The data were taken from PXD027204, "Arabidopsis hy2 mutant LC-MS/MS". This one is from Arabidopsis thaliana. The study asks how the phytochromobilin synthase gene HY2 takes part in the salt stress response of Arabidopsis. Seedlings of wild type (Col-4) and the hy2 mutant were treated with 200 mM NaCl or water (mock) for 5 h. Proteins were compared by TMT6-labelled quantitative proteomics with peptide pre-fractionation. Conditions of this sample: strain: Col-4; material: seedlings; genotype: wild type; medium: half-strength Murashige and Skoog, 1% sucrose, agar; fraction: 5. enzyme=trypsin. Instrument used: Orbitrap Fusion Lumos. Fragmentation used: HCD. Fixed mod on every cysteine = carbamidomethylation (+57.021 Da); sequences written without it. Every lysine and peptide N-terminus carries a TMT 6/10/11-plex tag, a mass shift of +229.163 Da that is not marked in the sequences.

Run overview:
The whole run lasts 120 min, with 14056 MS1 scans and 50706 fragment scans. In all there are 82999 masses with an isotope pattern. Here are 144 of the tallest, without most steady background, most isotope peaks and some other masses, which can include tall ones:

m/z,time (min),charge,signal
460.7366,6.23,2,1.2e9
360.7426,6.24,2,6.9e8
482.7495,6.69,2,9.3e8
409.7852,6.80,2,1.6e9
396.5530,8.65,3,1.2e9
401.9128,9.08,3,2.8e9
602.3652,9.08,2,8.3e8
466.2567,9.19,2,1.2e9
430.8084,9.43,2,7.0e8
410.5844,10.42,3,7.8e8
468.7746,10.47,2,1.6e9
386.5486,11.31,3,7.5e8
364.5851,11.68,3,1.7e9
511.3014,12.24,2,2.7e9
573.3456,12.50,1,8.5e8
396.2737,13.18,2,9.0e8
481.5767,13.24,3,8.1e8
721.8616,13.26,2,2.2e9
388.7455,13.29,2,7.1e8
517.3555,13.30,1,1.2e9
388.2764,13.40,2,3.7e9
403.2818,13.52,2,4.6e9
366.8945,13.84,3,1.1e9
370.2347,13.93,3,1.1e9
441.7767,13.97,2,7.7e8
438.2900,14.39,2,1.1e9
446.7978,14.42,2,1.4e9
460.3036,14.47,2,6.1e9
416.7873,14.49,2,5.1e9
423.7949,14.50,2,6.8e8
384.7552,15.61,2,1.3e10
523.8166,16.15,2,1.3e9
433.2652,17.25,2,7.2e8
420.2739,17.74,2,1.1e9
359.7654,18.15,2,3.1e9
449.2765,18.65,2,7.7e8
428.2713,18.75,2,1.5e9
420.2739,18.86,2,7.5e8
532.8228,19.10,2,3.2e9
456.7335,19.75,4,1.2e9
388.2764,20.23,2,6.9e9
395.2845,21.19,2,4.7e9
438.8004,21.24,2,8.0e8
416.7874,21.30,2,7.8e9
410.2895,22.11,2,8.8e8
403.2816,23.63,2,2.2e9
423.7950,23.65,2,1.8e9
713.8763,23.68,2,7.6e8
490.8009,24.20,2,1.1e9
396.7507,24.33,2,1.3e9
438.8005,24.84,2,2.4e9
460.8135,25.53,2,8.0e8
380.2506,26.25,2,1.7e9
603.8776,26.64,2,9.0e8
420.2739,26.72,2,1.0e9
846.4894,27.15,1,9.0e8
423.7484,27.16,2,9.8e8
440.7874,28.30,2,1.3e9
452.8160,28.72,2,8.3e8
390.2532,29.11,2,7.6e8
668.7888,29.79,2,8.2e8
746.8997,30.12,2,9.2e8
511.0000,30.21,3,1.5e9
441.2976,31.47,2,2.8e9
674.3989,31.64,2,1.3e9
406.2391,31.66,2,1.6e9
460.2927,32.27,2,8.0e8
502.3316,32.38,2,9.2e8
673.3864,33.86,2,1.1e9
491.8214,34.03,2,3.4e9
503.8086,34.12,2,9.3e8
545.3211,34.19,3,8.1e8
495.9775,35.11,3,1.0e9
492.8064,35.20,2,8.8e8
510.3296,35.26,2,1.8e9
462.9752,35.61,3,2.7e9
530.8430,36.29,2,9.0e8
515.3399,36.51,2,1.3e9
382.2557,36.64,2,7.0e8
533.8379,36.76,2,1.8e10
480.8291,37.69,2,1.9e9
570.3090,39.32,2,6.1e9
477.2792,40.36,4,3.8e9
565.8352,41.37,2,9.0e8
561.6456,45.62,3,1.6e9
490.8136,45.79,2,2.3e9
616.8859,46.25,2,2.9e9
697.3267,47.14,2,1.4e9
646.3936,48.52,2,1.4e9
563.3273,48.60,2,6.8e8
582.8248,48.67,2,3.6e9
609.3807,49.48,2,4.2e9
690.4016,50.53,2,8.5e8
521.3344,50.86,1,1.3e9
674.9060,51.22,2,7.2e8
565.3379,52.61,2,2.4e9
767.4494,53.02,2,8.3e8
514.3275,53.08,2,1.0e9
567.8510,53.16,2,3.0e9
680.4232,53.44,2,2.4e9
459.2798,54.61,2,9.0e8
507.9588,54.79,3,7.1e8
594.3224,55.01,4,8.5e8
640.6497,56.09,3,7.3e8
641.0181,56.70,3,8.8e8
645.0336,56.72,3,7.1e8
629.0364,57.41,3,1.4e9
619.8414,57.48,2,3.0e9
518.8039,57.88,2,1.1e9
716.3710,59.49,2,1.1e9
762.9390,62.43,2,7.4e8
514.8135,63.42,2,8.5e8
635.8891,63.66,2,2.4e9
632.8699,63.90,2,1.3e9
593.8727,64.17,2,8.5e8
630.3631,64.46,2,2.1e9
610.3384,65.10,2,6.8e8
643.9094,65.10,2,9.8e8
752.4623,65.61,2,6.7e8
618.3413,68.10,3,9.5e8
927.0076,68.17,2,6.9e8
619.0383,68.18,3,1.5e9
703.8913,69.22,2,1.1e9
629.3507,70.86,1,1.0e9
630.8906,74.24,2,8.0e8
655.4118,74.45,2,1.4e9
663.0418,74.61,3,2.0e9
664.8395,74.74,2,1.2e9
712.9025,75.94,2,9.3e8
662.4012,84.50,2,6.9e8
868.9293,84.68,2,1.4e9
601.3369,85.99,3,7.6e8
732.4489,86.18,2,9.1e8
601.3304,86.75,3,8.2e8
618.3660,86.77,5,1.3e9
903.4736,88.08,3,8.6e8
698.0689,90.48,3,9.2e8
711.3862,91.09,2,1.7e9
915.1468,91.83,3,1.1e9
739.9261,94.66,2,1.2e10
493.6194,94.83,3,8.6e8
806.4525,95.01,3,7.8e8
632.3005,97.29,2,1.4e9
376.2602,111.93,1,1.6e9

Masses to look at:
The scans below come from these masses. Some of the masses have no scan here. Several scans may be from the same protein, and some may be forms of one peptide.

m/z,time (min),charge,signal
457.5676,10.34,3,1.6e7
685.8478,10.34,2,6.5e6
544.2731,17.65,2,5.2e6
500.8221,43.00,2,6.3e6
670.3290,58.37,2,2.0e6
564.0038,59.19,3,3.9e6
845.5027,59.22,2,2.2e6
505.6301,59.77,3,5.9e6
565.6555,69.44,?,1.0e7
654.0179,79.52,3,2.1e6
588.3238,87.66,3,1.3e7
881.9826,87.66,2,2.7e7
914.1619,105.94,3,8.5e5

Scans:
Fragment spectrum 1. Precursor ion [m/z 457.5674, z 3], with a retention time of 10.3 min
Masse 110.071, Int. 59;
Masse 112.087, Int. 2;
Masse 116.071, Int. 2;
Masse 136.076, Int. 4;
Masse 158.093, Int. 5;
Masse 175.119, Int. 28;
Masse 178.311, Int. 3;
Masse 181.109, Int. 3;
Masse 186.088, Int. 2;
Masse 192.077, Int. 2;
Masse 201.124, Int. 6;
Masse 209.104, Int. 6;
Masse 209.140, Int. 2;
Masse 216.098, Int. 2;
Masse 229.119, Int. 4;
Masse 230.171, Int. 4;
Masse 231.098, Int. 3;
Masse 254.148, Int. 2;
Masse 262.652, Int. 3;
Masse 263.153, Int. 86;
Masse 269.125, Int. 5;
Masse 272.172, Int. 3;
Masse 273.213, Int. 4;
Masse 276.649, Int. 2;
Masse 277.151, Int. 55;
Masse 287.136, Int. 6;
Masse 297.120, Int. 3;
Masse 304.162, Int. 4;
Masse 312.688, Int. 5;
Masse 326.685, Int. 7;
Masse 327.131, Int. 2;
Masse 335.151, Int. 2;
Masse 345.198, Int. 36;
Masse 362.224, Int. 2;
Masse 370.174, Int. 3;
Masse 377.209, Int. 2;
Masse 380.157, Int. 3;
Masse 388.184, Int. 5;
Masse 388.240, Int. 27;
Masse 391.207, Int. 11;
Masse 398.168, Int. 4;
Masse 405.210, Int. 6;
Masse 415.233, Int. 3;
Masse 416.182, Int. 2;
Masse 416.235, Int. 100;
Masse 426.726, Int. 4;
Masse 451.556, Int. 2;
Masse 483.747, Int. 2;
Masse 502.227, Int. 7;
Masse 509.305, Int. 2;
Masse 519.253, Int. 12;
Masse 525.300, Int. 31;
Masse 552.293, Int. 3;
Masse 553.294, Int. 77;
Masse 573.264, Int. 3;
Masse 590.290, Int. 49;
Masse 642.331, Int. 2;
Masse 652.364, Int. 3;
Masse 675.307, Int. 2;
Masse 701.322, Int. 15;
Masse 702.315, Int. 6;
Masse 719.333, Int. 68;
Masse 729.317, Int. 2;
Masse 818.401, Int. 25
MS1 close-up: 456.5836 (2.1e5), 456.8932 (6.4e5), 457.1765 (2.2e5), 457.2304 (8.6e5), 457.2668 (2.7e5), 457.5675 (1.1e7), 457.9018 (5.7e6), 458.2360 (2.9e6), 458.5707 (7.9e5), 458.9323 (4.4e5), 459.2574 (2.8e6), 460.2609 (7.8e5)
Putative peptide: DAHVEANTER - 0.99
Source protein: AT-rich interactive domain-containing protein 3 (ARID3, Q940Y3)
Peak annotations: 110.071: immonium H, 112.087: immonium R-NH3, 158.093: y1-NH3+, 175.119: y1+, 181.109: int AH-CO, 186.088: int AN, 201.124: int VE-CO, 209.104: int AH, 216.098: int NT, 229.119: int VE, 230.171: intact tag, 231.098: int TE, 277.151: b3++, 287.136: y2-NH3+, 304.162: y2+, 326.685: b4++, 345.198: b1+, 388.184: y3-NH3+, 388.240: a2+, 391.207: b5++, 405.210: y3+, 416.235: b2+, 426.726: b6++, 483.747: b7++, 502.227: y4-NH3+, 519.253: y4+, 525.300: a3+, 553.294: b3+, 573.264: y5-NH3+, 590.290: y5+, 652.364: b4+, 701.322: y6-H2O+, 719.333: y6+, 818.401: y7+

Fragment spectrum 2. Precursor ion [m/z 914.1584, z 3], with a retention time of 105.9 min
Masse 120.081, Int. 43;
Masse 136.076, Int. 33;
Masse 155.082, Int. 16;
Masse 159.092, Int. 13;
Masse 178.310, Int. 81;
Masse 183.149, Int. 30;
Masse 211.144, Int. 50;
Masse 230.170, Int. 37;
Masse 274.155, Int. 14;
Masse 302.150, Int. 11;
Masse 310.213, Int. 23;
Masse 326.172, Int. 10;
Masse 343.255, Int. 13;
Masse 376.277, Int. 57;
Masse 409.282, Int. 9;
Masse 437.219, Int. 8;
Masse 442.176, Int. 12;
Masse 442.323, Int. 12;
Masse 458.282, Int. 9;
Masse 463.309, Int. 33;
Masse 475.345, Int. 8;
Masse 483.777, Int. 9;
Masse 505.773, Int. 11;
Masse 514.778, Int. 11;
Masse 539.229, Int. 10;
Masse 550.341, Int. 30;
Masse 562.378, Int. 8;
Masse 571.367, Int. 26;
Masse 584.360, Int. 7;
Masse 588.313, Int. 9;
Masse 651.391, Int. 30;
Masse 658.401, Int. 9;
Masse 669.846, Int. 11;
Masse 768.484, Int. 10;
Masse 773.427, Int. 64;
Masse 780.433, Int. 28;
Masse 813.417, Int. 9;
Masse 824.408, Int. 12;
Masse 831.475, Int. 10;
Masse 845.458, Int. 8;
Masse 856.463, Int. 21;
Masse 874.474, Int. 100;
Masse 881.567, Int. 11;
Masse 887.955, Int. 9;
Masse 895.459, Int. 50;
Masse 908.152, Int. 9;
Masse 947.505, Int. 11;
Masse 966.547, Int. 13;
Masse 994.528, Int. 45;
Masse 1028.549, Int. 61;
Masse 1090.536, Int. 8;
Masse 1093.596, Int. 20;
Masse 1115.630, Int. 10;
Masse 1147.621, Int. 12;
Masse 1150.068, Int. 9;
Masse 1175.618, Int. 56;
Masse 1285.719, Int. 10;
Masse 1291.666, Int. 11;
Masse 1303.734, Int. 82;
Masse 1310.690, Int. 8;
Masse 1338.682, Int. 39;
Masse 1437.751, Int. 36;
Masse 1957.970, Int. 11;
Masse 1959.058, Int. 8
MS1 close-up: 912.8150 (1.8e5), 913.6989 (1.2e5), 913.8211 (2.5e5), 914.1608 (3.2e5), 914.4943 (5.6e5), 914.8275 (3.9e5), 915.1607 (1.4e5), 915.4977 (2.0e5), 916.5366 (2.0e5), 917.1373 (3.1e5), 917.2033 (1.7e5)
Putative peptide: DLLSDTPGFYVPLVVDETSSK - 0.90
Source protein: Protein ABC transporter 1, mitochondrial (ABC1, Q9SBB2)
Peak annotations: 120.081: immonium F, 136.076: immonium Y, 155.082: int PG, 183.149: int PL-CO, 211.144: int PL, 230.170: intact tag, 302.150: int PGF, 310.213: int VPL, 376.277: y1+, 409.282: int VPLV, 458.282: b2+, 463.309: y2+, 550.341: y3+, 571.367: b3+, 651.391: y4+, 658.401: b4+, 773.427: b5+, 780.433: y5+, 856.463: b6-H2O+, 874.474: b6+, 895.459: y6+, 908.152: precursor-H2O+++, 994.528: y7+, 1028.549: b8+, 1093.596: y8+, 1147.621: a9+, 1175.618: b9+, 1285.719: y10-H2O+, 1303.734: y10+, 1310.690: a10+, 1338.682: b10+, 1437.751: b11+

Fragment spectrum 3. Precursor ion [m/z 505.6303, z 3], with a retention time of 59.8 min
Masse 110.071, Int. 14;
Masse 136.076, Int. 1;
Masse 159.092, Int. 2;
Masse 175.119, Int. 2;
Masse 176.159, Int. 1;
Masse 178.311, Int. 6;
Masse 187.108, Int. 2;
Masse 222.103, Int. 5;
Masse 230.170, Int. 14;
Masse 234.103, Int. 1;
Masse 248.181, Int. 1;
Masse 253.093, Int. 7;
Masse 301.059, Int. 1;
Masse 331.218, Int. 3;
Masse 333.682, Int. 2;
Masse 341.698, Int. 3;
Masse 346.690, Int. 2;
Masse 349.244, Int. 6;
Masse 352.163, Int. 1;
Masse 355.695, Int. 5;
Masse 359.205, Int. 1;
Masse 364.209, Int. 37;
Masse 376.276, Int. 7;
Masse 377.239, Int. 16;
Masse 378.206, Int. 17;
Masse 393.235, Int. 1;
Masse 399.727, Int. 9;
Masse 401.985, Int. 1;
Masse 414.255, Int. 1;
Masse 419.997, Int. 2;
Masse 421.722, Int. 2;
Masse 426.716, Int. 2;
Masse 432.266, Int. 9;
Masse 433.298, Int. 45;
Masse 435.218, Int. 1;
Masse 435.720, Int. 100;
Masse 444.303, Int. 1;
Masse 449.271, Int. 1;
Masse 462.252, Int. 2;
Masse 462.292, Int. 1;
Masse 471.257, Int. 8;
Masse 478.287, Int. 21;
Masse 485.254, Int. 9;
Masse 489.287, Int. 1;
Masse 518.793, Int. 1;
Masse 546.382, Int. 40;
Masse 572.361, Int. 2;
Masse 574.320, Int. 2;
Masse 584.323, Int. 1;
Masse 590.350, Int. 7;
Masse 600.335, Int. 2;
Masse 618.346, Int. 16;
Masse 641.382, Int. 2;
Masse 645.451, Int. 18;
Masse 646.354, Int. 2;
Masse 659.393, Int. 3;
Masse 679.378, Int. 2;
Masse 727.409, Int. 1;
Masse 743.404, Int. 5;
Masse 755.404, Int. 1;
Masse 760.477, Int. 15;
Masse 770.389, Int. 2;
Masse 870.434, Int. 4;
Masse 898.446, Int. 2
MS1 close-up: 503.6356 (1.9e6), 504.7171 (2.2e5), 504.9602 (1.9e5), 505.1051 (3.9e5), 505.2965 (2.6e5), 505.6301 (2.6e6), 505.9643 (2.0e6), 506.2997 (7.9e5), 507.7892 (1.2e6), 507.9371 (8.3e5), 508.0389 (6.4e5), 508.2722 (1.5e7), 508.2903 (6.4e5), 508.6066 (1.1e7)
Putative peptide: TTWHDVIGK - 0.99
Source protein: Uncharacterized protein (C24_LOCUS15404, A0A5S9XJW3)
Peak annotations: 110.071: immonium H, 159.092: immonium W, 230.170: intact tag, 253.093: int HD, 331.218: b1+, 352.163: int HDV, 376.276: y1+, 378.206: b4++, 414.255: b2-H2O+, 426.716: b5-H2O++, 432.266: b2+, 433.298: y2+, 435.720: b5++, 449.271: y6++, 485.254: b6++, 546.382: y3+, 584.323: y8-NH3++, 590.350: a3+, 600.335: b3-H2O+, 618.346: b3+, 645.451: y4+, 727.409: a4+, 755.404: b4+, 760.477: y5+, 870.434: b5+

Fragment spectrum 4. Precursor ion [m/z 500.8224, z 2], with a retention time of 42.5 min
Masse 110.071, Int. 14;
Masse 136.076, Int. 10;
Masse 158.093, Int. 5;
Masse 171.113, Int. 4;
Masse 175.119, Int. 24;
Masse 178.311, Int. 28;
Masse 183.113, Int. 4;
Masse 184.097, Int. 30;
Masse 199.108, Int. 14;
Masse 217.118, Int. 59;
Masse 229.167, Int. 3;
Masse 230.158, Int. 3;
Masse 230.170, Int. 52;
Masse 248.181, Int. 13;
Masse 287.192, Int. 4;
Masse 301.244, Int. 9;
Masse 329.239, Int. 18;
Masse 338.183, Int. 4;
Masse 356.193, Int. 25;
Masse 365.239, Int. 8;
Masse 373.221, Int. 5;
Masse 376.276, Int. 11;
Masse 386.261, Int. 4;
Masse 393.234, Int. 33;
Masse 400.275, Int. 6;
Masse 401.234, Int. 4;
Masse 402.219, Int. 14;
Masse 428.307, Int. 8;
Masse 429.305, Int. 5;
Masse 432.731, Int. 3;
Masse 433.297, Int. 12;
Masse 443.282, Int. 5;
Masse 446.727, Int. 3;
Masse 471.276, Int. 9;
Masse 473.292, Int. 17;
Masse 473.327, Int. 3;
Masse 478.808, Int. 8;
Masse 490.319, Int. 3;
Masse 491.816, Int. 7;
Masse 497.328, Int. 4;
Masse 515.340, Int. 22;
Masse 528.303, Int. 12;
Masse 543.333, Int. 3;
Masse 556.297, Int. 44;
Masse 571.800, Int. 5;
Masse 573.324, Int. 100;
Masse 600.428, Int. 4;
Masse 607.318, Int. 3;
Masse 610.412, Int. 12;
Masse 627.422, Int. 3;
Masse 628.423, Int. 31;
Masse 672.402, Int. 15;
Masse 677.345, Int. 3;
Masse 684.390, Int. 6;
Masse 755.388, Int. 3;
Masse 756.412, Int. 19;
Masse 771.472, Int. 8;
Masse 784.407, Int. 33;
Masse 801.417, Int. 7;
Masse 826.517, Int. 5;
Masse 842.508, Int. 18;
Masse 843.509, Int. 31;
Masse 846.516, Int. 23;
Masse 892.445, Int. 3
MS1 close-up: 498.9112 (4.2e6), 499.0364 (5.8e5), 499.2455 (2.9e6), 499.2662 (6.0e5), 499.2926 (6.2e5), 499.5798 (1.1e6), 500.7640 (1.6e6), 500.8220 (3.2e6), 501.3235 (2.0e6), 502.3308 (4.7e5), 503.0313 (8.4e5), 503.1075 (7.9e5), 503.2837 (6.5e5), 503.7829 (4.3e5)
Putative peptide: VVSLPTR - 0.85
Source protein: AT-rich interactive domain-containing protein 3 (ARID3, Q940Y3)
Peak annotations: 158.093: y1-NH3+, 175.119: y1+, 230.170: intact tag, 301.244: a1+, 329.239: b1+, 356.193: y3-NH3+, 373.221: y3+, 428.307: b2+, 491.816: precursor-H2O++, 497.328: b3-H2O+, 515.340: b3+, 600.428: a4+, 610.412: b4-H2O+, 628.423: b4+, 672.402: y6+, 826.517: b6+

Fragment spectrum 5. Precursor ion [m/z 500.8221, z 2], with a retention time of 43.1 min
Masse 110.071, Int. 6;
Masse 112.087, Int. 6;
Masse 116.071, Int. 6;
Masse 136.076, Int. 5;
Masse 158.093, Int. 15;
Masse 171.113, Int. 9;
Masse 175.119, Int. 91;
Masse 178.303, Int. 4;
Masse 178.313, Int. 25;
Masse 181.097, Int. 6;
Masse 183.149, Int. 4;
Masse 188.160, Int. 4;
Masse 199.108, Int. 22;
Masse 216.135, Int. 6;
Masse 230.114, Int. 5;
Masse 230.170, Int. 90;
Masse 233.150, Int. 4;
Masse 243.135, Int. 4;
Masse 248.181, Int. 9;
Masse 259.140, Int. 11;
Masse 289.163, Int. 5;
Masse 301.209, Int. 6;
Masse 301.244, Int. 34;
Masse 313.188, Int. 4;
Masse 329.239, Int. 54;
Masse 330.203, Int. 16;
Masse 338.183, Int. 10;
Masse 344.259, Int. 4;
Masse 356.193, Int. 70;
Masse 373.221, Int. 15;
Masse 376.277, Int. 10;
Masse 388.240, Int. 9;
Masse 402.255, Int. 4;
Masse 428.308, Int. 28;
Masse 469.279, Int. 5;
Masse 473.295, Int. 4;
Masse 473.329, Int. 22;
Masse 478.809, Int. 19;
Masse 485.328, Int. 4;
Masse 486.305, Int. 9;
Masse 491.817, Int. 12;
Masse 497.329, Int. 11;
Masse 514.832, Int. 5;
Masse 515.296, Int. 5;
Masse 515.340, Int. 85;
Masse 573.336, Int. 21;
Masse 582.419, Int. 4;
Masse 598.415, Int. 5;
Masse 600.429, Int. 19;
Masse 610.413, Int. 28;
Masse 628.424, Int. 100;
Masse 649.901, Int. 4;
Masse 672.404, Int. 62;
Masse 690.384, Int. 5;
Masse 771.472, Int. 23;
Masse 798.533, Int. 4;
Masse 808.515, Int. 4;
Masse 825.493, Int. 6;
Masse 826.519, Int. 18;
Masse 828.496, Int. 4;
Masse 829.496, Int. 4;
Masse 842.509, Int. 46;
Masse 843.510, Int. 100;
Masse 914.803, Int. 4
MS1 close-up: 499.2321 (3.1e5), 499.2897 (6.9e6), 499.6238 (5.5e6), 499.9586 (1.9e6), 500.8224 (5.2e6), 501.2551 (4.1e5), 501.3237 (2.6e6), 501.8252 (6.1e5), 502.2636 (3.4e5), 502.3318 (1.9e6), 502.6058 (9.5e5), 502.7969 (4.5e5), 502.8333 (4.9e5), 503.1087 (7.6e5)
Same precursor as scan 4. The peaks in common include that scan's b1+, b2+, b3+, b4+, b6+, y1+, y3+ and y6+.
Putative peptide: VVSLPTR - 0.95
Source protein: AT-rich interactive domain-containing protein 3 (ARID3, Q940Y3)
Peak annotations: 112.087: immonium R-NH3, 158.093: y1-NH3+, 171.113: int PT-CO, 175.119: y1+, 181.097: int PT-H2O, 199.108: int PT, 230.170: intact tag, 259.140: y2-NH3+, 301.244: a1+, 329.239: b1+, 356.193: y3-NH3+, 373.221: y3+, 428.308: b2+, 469.279: y4-NH3+, 486.305: y4+, 491.817: precursor-H2O++, 497.329: b3-H2O+, 515.340: b3+, 573.336: y5+, 600.429: a4+, 610.413: b4-H2O+, 628.424: b4+, 672.404: y6+, 798.533: a6+, 808.515: b6-H2O+, 826.519: b6+

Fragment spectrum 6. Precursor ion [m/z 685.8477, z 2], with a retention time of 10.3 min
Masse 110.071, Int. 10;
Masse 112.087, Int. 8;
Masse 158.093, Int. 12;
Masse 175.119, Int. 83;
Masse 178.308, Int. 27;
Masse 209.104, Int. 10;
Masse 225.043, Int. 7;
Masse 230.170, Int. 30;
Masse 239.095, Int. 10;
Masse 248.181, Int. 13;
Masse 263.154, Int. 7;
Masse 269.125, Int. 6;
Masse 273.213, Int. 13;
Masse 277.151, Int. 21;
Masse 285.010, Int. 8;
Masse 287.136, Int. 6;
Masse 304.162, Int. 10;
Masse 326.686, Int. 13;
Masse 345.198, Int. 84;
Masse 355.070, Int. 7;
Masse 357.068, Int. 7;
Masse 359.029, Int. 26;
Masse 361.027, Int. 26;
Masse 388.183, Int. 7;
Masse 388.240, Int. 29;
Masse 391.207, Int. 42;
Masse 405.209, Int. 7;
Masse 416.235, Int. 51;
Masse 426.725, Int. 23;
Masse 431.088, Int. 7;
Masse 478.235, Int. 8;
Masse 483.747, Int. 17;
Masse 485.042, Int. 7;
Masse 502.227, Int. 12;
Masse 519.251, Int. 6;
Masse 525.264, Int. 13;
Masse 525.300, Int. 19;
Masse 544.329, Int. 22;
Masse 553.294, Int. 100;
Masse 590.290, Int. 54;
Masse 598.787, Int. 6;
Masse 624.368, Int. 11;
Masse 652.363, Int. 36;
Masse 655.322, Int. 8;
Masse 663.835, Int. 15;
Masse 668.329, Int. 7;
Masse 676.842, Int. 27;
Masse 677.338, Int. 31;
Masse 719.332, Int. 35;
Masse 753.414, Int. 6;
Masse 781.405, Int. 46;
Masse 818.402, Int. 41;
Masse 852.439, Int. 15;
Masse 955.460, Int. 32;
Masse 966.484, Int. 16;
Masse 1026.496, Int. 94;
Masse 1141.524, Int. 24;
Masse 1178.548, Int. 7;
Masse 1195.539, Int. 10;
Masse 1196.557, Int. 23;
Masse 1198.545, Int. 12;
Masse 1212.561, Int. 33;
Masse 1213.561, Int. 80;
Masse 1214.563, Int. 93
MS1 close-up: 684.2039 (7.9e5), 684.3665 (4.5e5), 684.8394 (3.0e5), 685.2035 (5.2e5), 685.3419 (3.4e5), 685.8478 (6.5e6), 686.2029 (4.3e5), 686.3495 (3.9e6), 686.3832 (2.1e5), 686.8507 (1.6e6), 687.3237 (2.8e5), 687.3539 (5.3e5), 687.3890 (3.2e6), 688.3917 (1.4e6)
Same neutral mass as scan 1, at another charge and at about the same time. Recurring here: that scan's b7++, y1+, y2+, y3+, y4+, y5+, y6+ and y7+.
Putative peptide: DAHVEANTER - 0.99
Source protein: AT-rich interactive domain-containing protein 3 (ARID3, Q940Y3)
Peak annotations: 110.071: immonium H, 112.087: immonium R-NH3, 158.093: y1-NH3+, 175.119: y1+, 209.104: int AH, 230.170: intact tag, 287.136: y2-NH3+, 304.162: y2+, 345.198: b1+, 388.183: y3-NH3+, 388.240: a2+, 391.207: b5++, 405.209: y3+, 416.235: b2+, 426.725: b6++, 478.235: y8++, 483.747: b7++, 502.227: y4-NH3+, 519.251: y4+, 525.264: b8-H2O++, 525.300: a3+, 553.294: b3+, 590.290: y5+, 598.787: b9++, 624.368: a4+, 652.363: b4+, 676.842: precursor-H2O++, 677.338: precursor-NH3++, 719.332: y6+, 753.414: a5+, 781.405: b5+, 818.402: y7+, 852.439: b6+, 955.460: y8+, 966.484: b7+, 1026.496: y9+

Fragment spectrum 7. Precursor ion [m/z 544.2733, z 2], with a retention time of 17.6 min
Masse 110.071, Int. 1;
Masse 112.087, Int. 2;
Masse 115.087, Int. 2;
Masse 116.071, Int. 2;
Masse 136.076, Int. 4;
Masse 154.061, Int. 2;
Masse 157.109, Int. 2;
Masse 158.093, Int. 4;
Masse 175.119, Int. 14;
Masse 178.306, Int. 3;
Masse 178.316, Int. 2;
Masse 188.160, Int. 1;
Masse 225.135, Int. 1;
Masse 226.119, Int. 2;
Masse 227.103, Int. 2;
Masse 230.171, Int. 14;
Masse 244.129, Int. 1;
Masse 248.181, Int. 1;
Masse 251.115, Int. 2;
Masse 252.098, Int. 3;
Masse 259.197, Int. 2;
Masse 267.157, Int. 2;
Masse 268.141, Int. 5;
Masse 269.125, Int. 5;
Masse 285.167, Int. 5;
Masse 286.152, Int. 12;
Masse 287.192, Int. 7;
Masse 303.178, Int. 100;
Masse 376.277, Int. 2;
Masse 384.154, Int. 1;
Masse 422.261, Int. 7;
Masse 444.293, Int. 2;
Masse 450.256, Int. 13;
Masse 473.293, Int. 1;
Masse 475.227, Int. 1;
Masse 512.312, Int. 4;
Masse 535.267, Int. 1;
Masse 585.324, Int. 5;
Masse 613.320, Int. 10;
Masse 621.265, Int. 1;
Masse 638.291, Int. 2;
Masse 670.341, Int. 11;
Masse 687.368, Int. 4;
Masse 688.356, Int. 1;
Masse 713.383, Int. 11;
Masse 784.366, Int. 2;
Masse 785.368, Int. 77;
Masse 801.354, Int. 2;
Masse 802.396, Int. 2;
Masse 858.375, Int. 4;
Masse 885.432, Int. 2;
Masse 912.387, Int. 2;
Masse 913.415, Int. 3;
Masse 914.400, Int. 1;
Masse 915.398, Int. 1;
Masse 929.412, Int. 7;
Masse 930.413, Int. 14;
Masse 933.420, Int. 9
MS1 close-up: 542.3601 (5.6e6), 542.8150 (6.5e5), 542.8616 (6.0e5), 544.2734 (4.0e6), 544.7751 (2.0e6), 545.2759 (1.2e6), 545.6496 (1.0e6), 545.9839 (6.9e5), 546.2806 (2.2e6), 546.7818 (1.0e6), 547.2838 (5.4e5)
Putative peptide: GYYGDQR - 0.99
Source protein: NDR1/HIN1-like protein 3 (NHL3, Q9FNH6) (or a close relative)
Peak annotations: 112.087: immonium R-NH3, 136.076: immonium Y, 157.109: y1-H2O+, 158.093: y1-NH3+, 175.119: y1+, 230.171: intact tag, 259.197: a1+, 285.167: y2-H2O+, 286.152: y2-NH3+, 287.192: b1+, 303.178: y2+, 384.154: int YYG, 422.261: a2+, 450.256: b2+, 475.227: y4+, 535.267: precursor-H2O++, 585.324: a3+, 613.320: b3+, 621.265: y5-NH3+, 638.291: y5+, 670.341: b4+, 785.368: b5+, 801.354: y6+

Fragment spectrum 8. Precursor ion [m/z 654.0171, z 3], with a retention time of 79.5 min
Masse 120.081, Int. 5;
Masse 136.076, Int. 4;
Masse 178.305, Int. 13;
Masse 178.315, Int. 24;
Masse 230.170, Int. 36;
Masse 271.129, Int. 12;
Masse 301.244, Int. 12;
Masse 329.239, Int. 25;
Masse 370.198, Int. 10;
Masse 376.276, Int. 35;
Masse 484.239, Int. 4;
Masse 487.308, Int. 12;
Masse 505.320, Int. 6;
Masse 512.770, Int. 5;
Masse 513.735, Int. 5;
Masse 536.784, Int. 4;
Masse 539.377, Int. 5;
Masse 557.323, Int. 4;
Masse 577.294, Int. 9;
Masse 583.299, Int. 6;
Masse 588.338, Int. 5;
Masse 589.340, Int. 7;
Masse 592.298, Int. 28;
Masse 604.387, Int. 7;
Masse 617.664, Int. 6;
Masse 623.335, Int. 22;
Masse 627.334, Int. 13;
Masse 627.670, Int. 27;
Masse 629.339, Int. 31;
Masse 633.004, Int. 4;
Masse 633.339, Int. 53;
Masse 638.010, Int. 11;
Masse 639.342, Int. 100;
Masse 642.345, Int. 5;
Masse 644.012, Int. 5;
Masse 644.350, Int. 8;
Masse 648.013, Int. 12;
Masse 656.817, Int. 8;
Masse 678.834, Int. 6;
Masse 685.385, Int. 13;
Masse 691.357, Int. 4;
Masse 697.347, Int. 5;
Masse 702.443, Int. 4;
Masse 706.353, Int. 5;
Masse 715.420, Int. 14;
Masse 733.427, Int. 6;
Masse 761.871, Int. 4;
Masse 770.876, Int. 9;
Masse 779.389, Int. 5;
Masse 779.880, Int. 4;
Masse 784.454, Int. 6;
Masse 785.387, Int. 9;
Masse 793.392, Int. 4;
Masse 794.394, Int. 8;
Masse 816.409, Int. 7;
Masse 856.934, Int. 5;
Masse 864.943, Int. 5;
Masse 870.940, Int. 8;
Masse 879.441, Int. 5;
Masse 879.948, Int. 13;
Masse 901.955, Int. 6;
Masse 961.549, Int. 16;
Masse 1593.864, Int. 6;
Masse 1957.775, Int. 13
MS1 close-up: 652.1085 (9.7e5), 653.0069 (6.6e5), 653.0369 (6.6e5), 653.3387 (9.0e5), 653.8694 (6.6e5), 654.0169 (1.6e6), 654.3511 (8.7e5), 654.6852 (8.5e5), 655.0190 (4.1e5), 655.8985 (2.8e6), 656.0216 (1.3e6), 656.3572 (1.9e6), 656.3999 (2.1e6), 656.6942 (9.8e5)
Putative peptide: none found

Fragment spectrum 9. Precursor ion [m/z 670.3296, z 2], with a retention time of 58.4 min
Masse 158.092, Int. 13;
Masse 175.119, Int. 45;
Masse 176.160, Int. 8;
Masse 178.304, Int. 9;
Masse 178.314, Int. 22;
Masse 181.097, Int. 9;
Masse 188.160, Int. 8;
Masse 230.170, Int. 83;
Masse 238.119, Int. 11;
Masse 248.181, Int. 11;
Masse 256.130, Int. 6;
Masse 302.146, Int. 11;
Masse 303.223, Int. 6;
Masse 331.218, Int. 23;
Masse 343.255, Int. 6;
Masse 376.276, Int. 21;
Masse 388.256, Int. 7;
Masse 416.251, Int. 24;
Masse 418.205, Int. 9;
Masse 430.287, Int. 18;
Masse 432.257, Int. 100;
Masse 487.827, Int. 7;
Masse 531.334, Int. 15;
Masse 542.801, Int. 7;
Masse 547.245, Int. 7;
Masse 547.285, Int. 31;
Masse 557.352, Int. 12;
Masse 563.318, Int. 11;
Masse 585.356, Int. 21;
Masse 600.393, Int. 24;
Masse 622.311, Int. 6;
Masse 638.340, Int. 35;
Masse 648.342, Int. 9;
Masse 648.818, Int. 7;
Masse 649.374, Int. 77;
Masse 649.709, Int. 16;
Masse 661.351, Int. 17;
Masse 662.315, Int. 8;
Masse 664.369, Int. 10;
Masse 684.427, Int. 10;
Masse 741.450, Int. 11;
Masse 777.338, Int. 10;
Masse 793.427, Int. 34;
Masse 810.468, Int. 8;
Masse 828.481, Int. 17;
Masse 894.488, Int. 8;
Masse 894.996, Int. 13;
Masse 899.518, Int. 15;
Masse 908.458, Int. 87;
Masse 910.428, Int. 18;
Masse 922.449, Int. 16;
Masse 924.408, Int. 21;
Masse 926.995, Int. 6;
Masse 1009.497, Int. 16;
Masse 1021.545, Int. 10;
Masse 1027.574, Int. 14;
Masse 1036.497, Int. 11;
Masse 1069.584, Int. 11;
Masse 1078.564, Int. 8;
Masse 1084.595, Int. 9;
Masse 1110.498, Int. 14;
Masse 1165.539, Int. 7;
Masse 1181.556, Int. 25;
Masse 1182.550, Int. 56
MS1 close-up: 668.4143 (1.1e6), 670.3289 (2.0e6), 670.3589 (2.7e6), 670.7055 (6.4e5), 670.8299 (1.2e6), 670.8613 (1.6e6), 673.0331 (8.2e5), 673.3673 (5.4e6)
Putative peptide: WFTEENER - 0.99
Source protein: NADPH--cytochrome P450 reductase 1 (ATR1, Q9SB48)
Peak annotations: 158.092: y1-NH3+, 175.119: y1+, 230.170: intact tag, 388.256: a1+, 416.251: b1+, 418.205: y3+, 547.245: y4+, 563.318: b2+, 664.369: b3+, 777.338: y6+, 922.449: b5+, 924.408: y7+, 1036.497: b6+, 1165.539: b7+
Likely interfering peptide: TVTFDDLGSR, 2+, precursor 670.36. Ions: 430.287: b2+, 432.257: y4+, 531.334: b3+, 547.285: y5+, 662.315: y6+, 793.427: b5+, 908.458: b6+, 910.428: y8+, 1009.497: y9+, 1021.545: b7+, 1078.564: b8+

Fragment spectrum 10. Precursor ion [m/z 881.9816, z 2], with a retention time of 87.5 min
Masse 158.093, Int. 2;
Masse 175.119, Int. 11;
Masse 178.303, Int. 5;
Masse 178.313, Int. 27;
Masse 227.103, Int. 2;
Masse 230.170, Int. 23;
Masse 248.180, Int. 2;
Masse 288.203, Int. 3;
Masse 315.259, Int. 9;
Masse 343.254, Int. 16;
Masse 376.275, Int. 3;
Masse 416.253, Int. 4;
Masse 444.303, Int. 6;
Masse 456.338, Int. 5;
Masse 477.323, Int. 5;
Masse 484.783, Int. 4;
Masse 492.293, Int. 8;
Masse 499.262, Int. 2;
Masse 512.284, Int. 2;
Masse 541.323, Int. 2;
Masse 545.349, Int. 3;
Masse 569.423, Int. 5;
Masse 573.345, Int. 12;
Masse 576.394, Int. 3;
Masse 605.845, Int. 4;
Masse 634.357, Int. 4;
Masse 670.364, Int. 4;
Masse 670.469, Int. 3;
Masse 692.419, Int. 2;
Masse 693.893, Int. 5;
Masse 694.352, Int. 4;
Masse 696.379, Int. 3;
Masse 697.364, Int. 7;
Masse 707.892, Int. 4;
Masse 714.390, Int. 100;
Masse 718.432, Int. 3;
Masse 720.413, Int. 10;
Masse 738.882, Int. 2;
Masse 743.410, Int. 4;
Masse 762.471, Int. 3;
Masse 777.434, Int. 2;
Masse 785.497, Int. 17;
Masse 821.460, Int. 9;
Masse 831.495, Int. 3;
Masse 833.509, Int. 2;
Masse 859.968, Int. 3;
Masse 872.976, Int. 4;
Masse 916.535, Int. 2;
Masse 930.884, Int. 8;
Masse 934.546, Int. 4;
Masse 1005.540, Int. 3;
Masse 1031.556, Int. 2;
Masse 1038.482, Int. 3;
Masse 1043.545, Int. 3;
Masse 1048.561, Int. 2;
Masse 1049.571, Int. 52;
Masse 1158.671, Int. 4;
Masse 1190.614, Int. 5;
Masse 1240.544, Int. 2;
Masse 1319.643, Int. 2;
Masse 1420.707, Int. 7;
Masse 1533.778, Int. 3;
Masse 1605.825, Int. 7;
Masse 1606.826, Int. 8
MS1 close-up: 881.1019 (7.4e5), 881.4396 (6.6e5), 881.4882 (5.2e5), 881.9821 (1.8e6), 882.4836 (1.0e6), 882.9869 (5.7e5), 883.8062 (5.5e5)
Putative peptide: LTEFTLDPTNNLR - 0.99
Source protein: NDR1/HIN1-like protein 3 (NHL3, Q9FNH6)
Peak annotations: 158.093: y1-NH3+, 175.119: y1+, 230.170: intact tag, 288.203: y2+, 315.259: a1+, 343.254: b1+, 444.303: b2+, 499.262: y4-NH3+, 545.349: a3+, 573.345: b3+, 692.419: a4+, 696.379: y6-H2O+, 697.364: y6-NH3+, 714.390: y6+, 720.413: b4+, 821.460: b5+, 872.976: precursor-H2O++, 916.535: b6-H2O+, 934.546: b6+, 1031.556: b7-H2O+, 1043.545: y9+, 1049.571: b7+, 1190.614: y10+, 1420.707: y12+

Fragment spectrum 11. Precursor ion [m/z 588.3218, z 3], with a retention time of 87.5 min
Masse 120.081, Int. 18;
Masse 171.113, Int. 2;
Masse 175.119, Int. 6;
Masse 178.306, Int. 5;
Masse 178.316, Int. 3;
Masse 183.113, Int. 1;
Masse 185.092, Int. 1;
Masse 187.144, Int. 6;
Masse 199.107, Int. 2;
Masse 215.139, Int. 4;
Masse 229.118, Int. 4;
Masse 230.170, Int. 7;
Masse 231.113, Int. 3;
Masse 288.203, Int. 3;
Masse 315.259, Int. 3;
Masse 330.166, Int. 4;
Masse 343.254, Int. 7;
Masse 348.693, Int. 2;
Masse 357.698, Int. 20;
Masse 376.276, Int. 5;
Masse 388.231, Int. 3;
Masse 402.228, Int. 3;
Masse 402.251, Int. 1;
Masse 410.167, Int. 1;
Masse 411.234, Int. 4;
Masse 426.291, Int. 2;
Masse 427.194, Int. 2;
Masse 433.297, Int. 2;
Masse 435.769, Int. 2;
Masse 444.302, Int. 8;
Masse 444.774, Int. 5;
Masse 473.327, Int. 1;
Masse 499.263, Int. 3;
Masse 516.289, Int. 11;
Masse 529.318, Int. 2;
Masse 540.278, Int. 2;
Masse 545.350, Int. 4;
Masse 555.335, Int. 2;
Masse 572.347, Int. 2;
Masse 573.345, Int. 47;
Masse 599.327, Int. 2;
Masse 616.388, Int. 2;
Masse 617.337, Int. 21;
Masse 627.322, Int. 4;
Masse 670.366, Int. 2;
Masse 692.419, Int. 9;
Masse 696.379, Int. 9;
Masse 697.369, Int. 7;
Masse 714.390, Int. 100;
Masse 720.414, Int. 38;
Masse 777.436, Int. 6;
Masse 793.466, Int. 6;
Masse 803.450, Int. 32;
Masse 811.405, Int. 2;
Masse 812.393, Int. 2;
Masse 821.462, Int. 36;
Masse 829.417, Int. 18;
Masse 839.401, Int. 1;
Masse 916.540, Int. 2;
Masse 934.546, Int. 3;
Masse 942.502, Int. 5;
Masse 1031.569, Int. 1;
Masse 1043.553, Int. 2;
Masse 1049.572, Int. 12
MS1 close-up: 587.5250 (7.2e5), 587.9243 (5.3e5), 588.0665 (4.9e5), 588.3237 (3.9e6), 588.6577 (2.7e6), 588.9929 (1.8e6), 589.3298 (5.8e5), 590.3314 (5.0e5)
The same neutral mass as scan 10, in a different charge state and at about the same time. The peaks in common include that scan's b4+, b5+, b6+, b7+, y1+, y2+, y6+ and y9+.
Putative peptide: LTEFTLDPTNNLR - 0.99
Source protein: NDR1/HIN1-like protein 3 (NHL3, Q9FNH6)
Peak annotations: 120.081: immonium F, 171.113: int PT-CO, 175.119: y1+, 187.144: int TL-CO, 199.107: int PT, 215.139: int TL, 229.118: int LD, 230.170: intact tag, 288.203: y2+, 315.259: a1+, 330.166: int TLD, 343.254: b1+, 348.693: y6-H2O++, 357.698: y6++, 426.291: b2-H2O+, 427.194: int PTNN, 444.302: b2+, 499.263: y4-NH3+, 516.289: y4+, 540.278: int PTNNL, 545.350: a3+, 555.335: b3-H2O+, 573.345: b3+, 599.327: y5-H2O+, 617.337: y5+, 692.419: a4+, 696.379: y6-H2O+, 697.369: y6-NH3+, 714.390: y6+, 720.414: b4+, 793.466: a5+, 803.450: b5-H2O+, 811.405: y7-H2O+, 812.393: y7-NH3+, 821.462: b5+, 829.417: y7+, 916.540: b6-H2O+, 934.546: b6+, 942.502: y8+, 1031.569: b7-H2O+, 1043.553: y9+, 1049.572: b7+

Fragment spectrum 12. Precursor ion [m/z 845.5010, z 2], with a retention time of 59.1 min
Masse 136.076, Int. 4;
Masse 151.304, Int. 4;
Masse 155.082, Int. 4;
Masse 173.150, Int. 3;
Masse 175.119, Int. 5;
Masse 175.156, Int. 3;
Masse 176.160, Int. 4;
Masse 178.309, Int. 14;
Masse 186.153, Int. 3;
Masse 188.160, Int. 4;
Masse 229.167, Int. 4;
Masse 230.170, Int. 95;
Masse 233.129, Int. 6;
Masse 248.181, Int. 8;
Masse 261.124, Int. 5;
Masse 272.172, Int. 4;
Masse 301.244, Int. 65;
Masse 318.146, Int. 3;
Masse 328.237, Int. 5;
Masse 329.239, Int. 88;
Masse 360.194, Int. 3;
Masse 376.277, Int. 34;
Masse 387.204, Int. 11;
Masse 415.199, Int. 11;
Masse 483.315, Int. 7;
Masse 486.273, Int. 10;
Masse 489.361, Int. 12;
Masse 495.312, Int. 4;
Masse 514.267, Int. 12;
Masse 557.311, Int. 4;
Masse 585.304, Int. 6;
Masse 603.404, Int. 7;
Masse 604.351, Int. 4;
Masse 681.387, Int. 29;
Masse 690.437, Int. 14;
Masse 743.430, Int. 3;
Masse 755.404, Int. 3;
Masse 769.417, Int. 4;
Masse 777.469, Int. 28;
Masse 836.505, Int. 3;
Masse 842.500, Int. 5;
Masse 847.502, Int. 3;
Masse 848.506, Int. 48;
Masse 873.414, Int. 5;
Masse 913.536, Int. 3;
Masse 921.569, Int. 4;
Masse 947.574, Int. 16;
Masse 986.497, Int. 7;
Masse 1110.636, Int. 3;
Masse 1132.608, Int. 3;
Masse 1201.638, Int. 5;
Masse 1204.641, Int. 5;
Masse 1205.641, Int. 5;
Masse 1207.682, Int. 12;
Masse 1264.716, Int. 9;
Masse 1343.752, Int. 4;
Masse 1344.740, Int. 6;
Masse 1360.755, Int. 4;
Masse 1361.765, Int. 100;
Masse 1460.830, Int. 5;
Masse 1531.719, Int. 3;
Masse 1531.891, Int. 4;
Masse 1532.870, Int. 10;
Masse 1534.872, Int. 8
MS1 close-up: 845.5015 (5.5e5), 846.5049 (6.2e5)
Putative peptide: VPGPYVASSNIK - 0.99
Source protein: AT-rich interactive domain-containing protein 3 (ARID3, Q940Y3)
Peak annotations: 136.076: immonium Y, 155.082: int PG, 230.170: intact tag, 233.129: int PY-CO, 261.124: int PY, 301.244: a1+, 318.146: int GPY, 329.239: b1+, 360.194: int PYV, 376.277: y1+, 415.199: int PGPY, 483.315: b3+, 489.361: y2+, 514.267: int PGPYV, 585.304: int PGPYVA, 603.404: y3+, 604.351: y9++, 681.387: y11++, 690.437: y4+, 743.430: b5+, 777.469: y5+, 836.505: precursor-H2O++, 842.500: b6+, 848.506: y6+, 913.536: b7+, 947.574: y7+, 1110.636: y8+, 1201.638: b10+, 1207.682: y9+, 1264.716: y10+, 1343.752: y11-H2O+, 1344.740: y11-NH3+, 1361.765: y11+

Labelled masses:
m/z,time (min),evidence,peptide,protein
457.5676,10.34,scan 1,DAHVEANTER,ARID3
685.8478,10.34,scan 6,DAHVEANTER,ARID3
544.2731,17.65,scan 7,GYYGDQR,NHL3 (or a close relative)
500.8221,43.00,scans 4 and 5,VVSLPTR,ARID3
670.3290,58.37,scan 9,WFTEENER,ATR1
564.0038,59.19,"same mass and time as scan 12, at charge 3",VPGPYVASSNIK,ARID3
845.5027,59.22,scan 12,VPGPYVASSNIK,ARID3
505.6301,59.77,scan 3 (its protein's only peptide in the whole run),TTWHDVIGK,Uncharacterized protein (A0A5S9XJW3) (rests on one peptide)
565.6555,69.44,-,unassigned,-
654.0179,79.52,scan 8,unassigned,-
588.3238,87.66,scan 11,LTEFTLDPTNNLR,NHL3
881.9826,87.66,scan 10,LTEFTLDPTNNLR,NHL3
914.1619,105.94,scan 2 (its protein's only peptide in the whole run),DLLSDTPGFYVPLVVDETSSK,ABC1 (rests on one peptide)

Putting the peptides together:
- Scans 1, 4, 5, 6 and 12: 3 peptides of AT-rich interactive domain-containing protein 3 (ARID3, Q940Y3). These scans cover residues 405-414, 436-447 and 754-760 of its 786 residues.
- Scans 7, 10 and 11: 2 peptides of NDR1/HIN1-like protein 3 (NHL3, Q9FNH6). These scans cover residues 84-96 and 123-129 of its 231 residues. 1 of the peptides could also come from a close relative.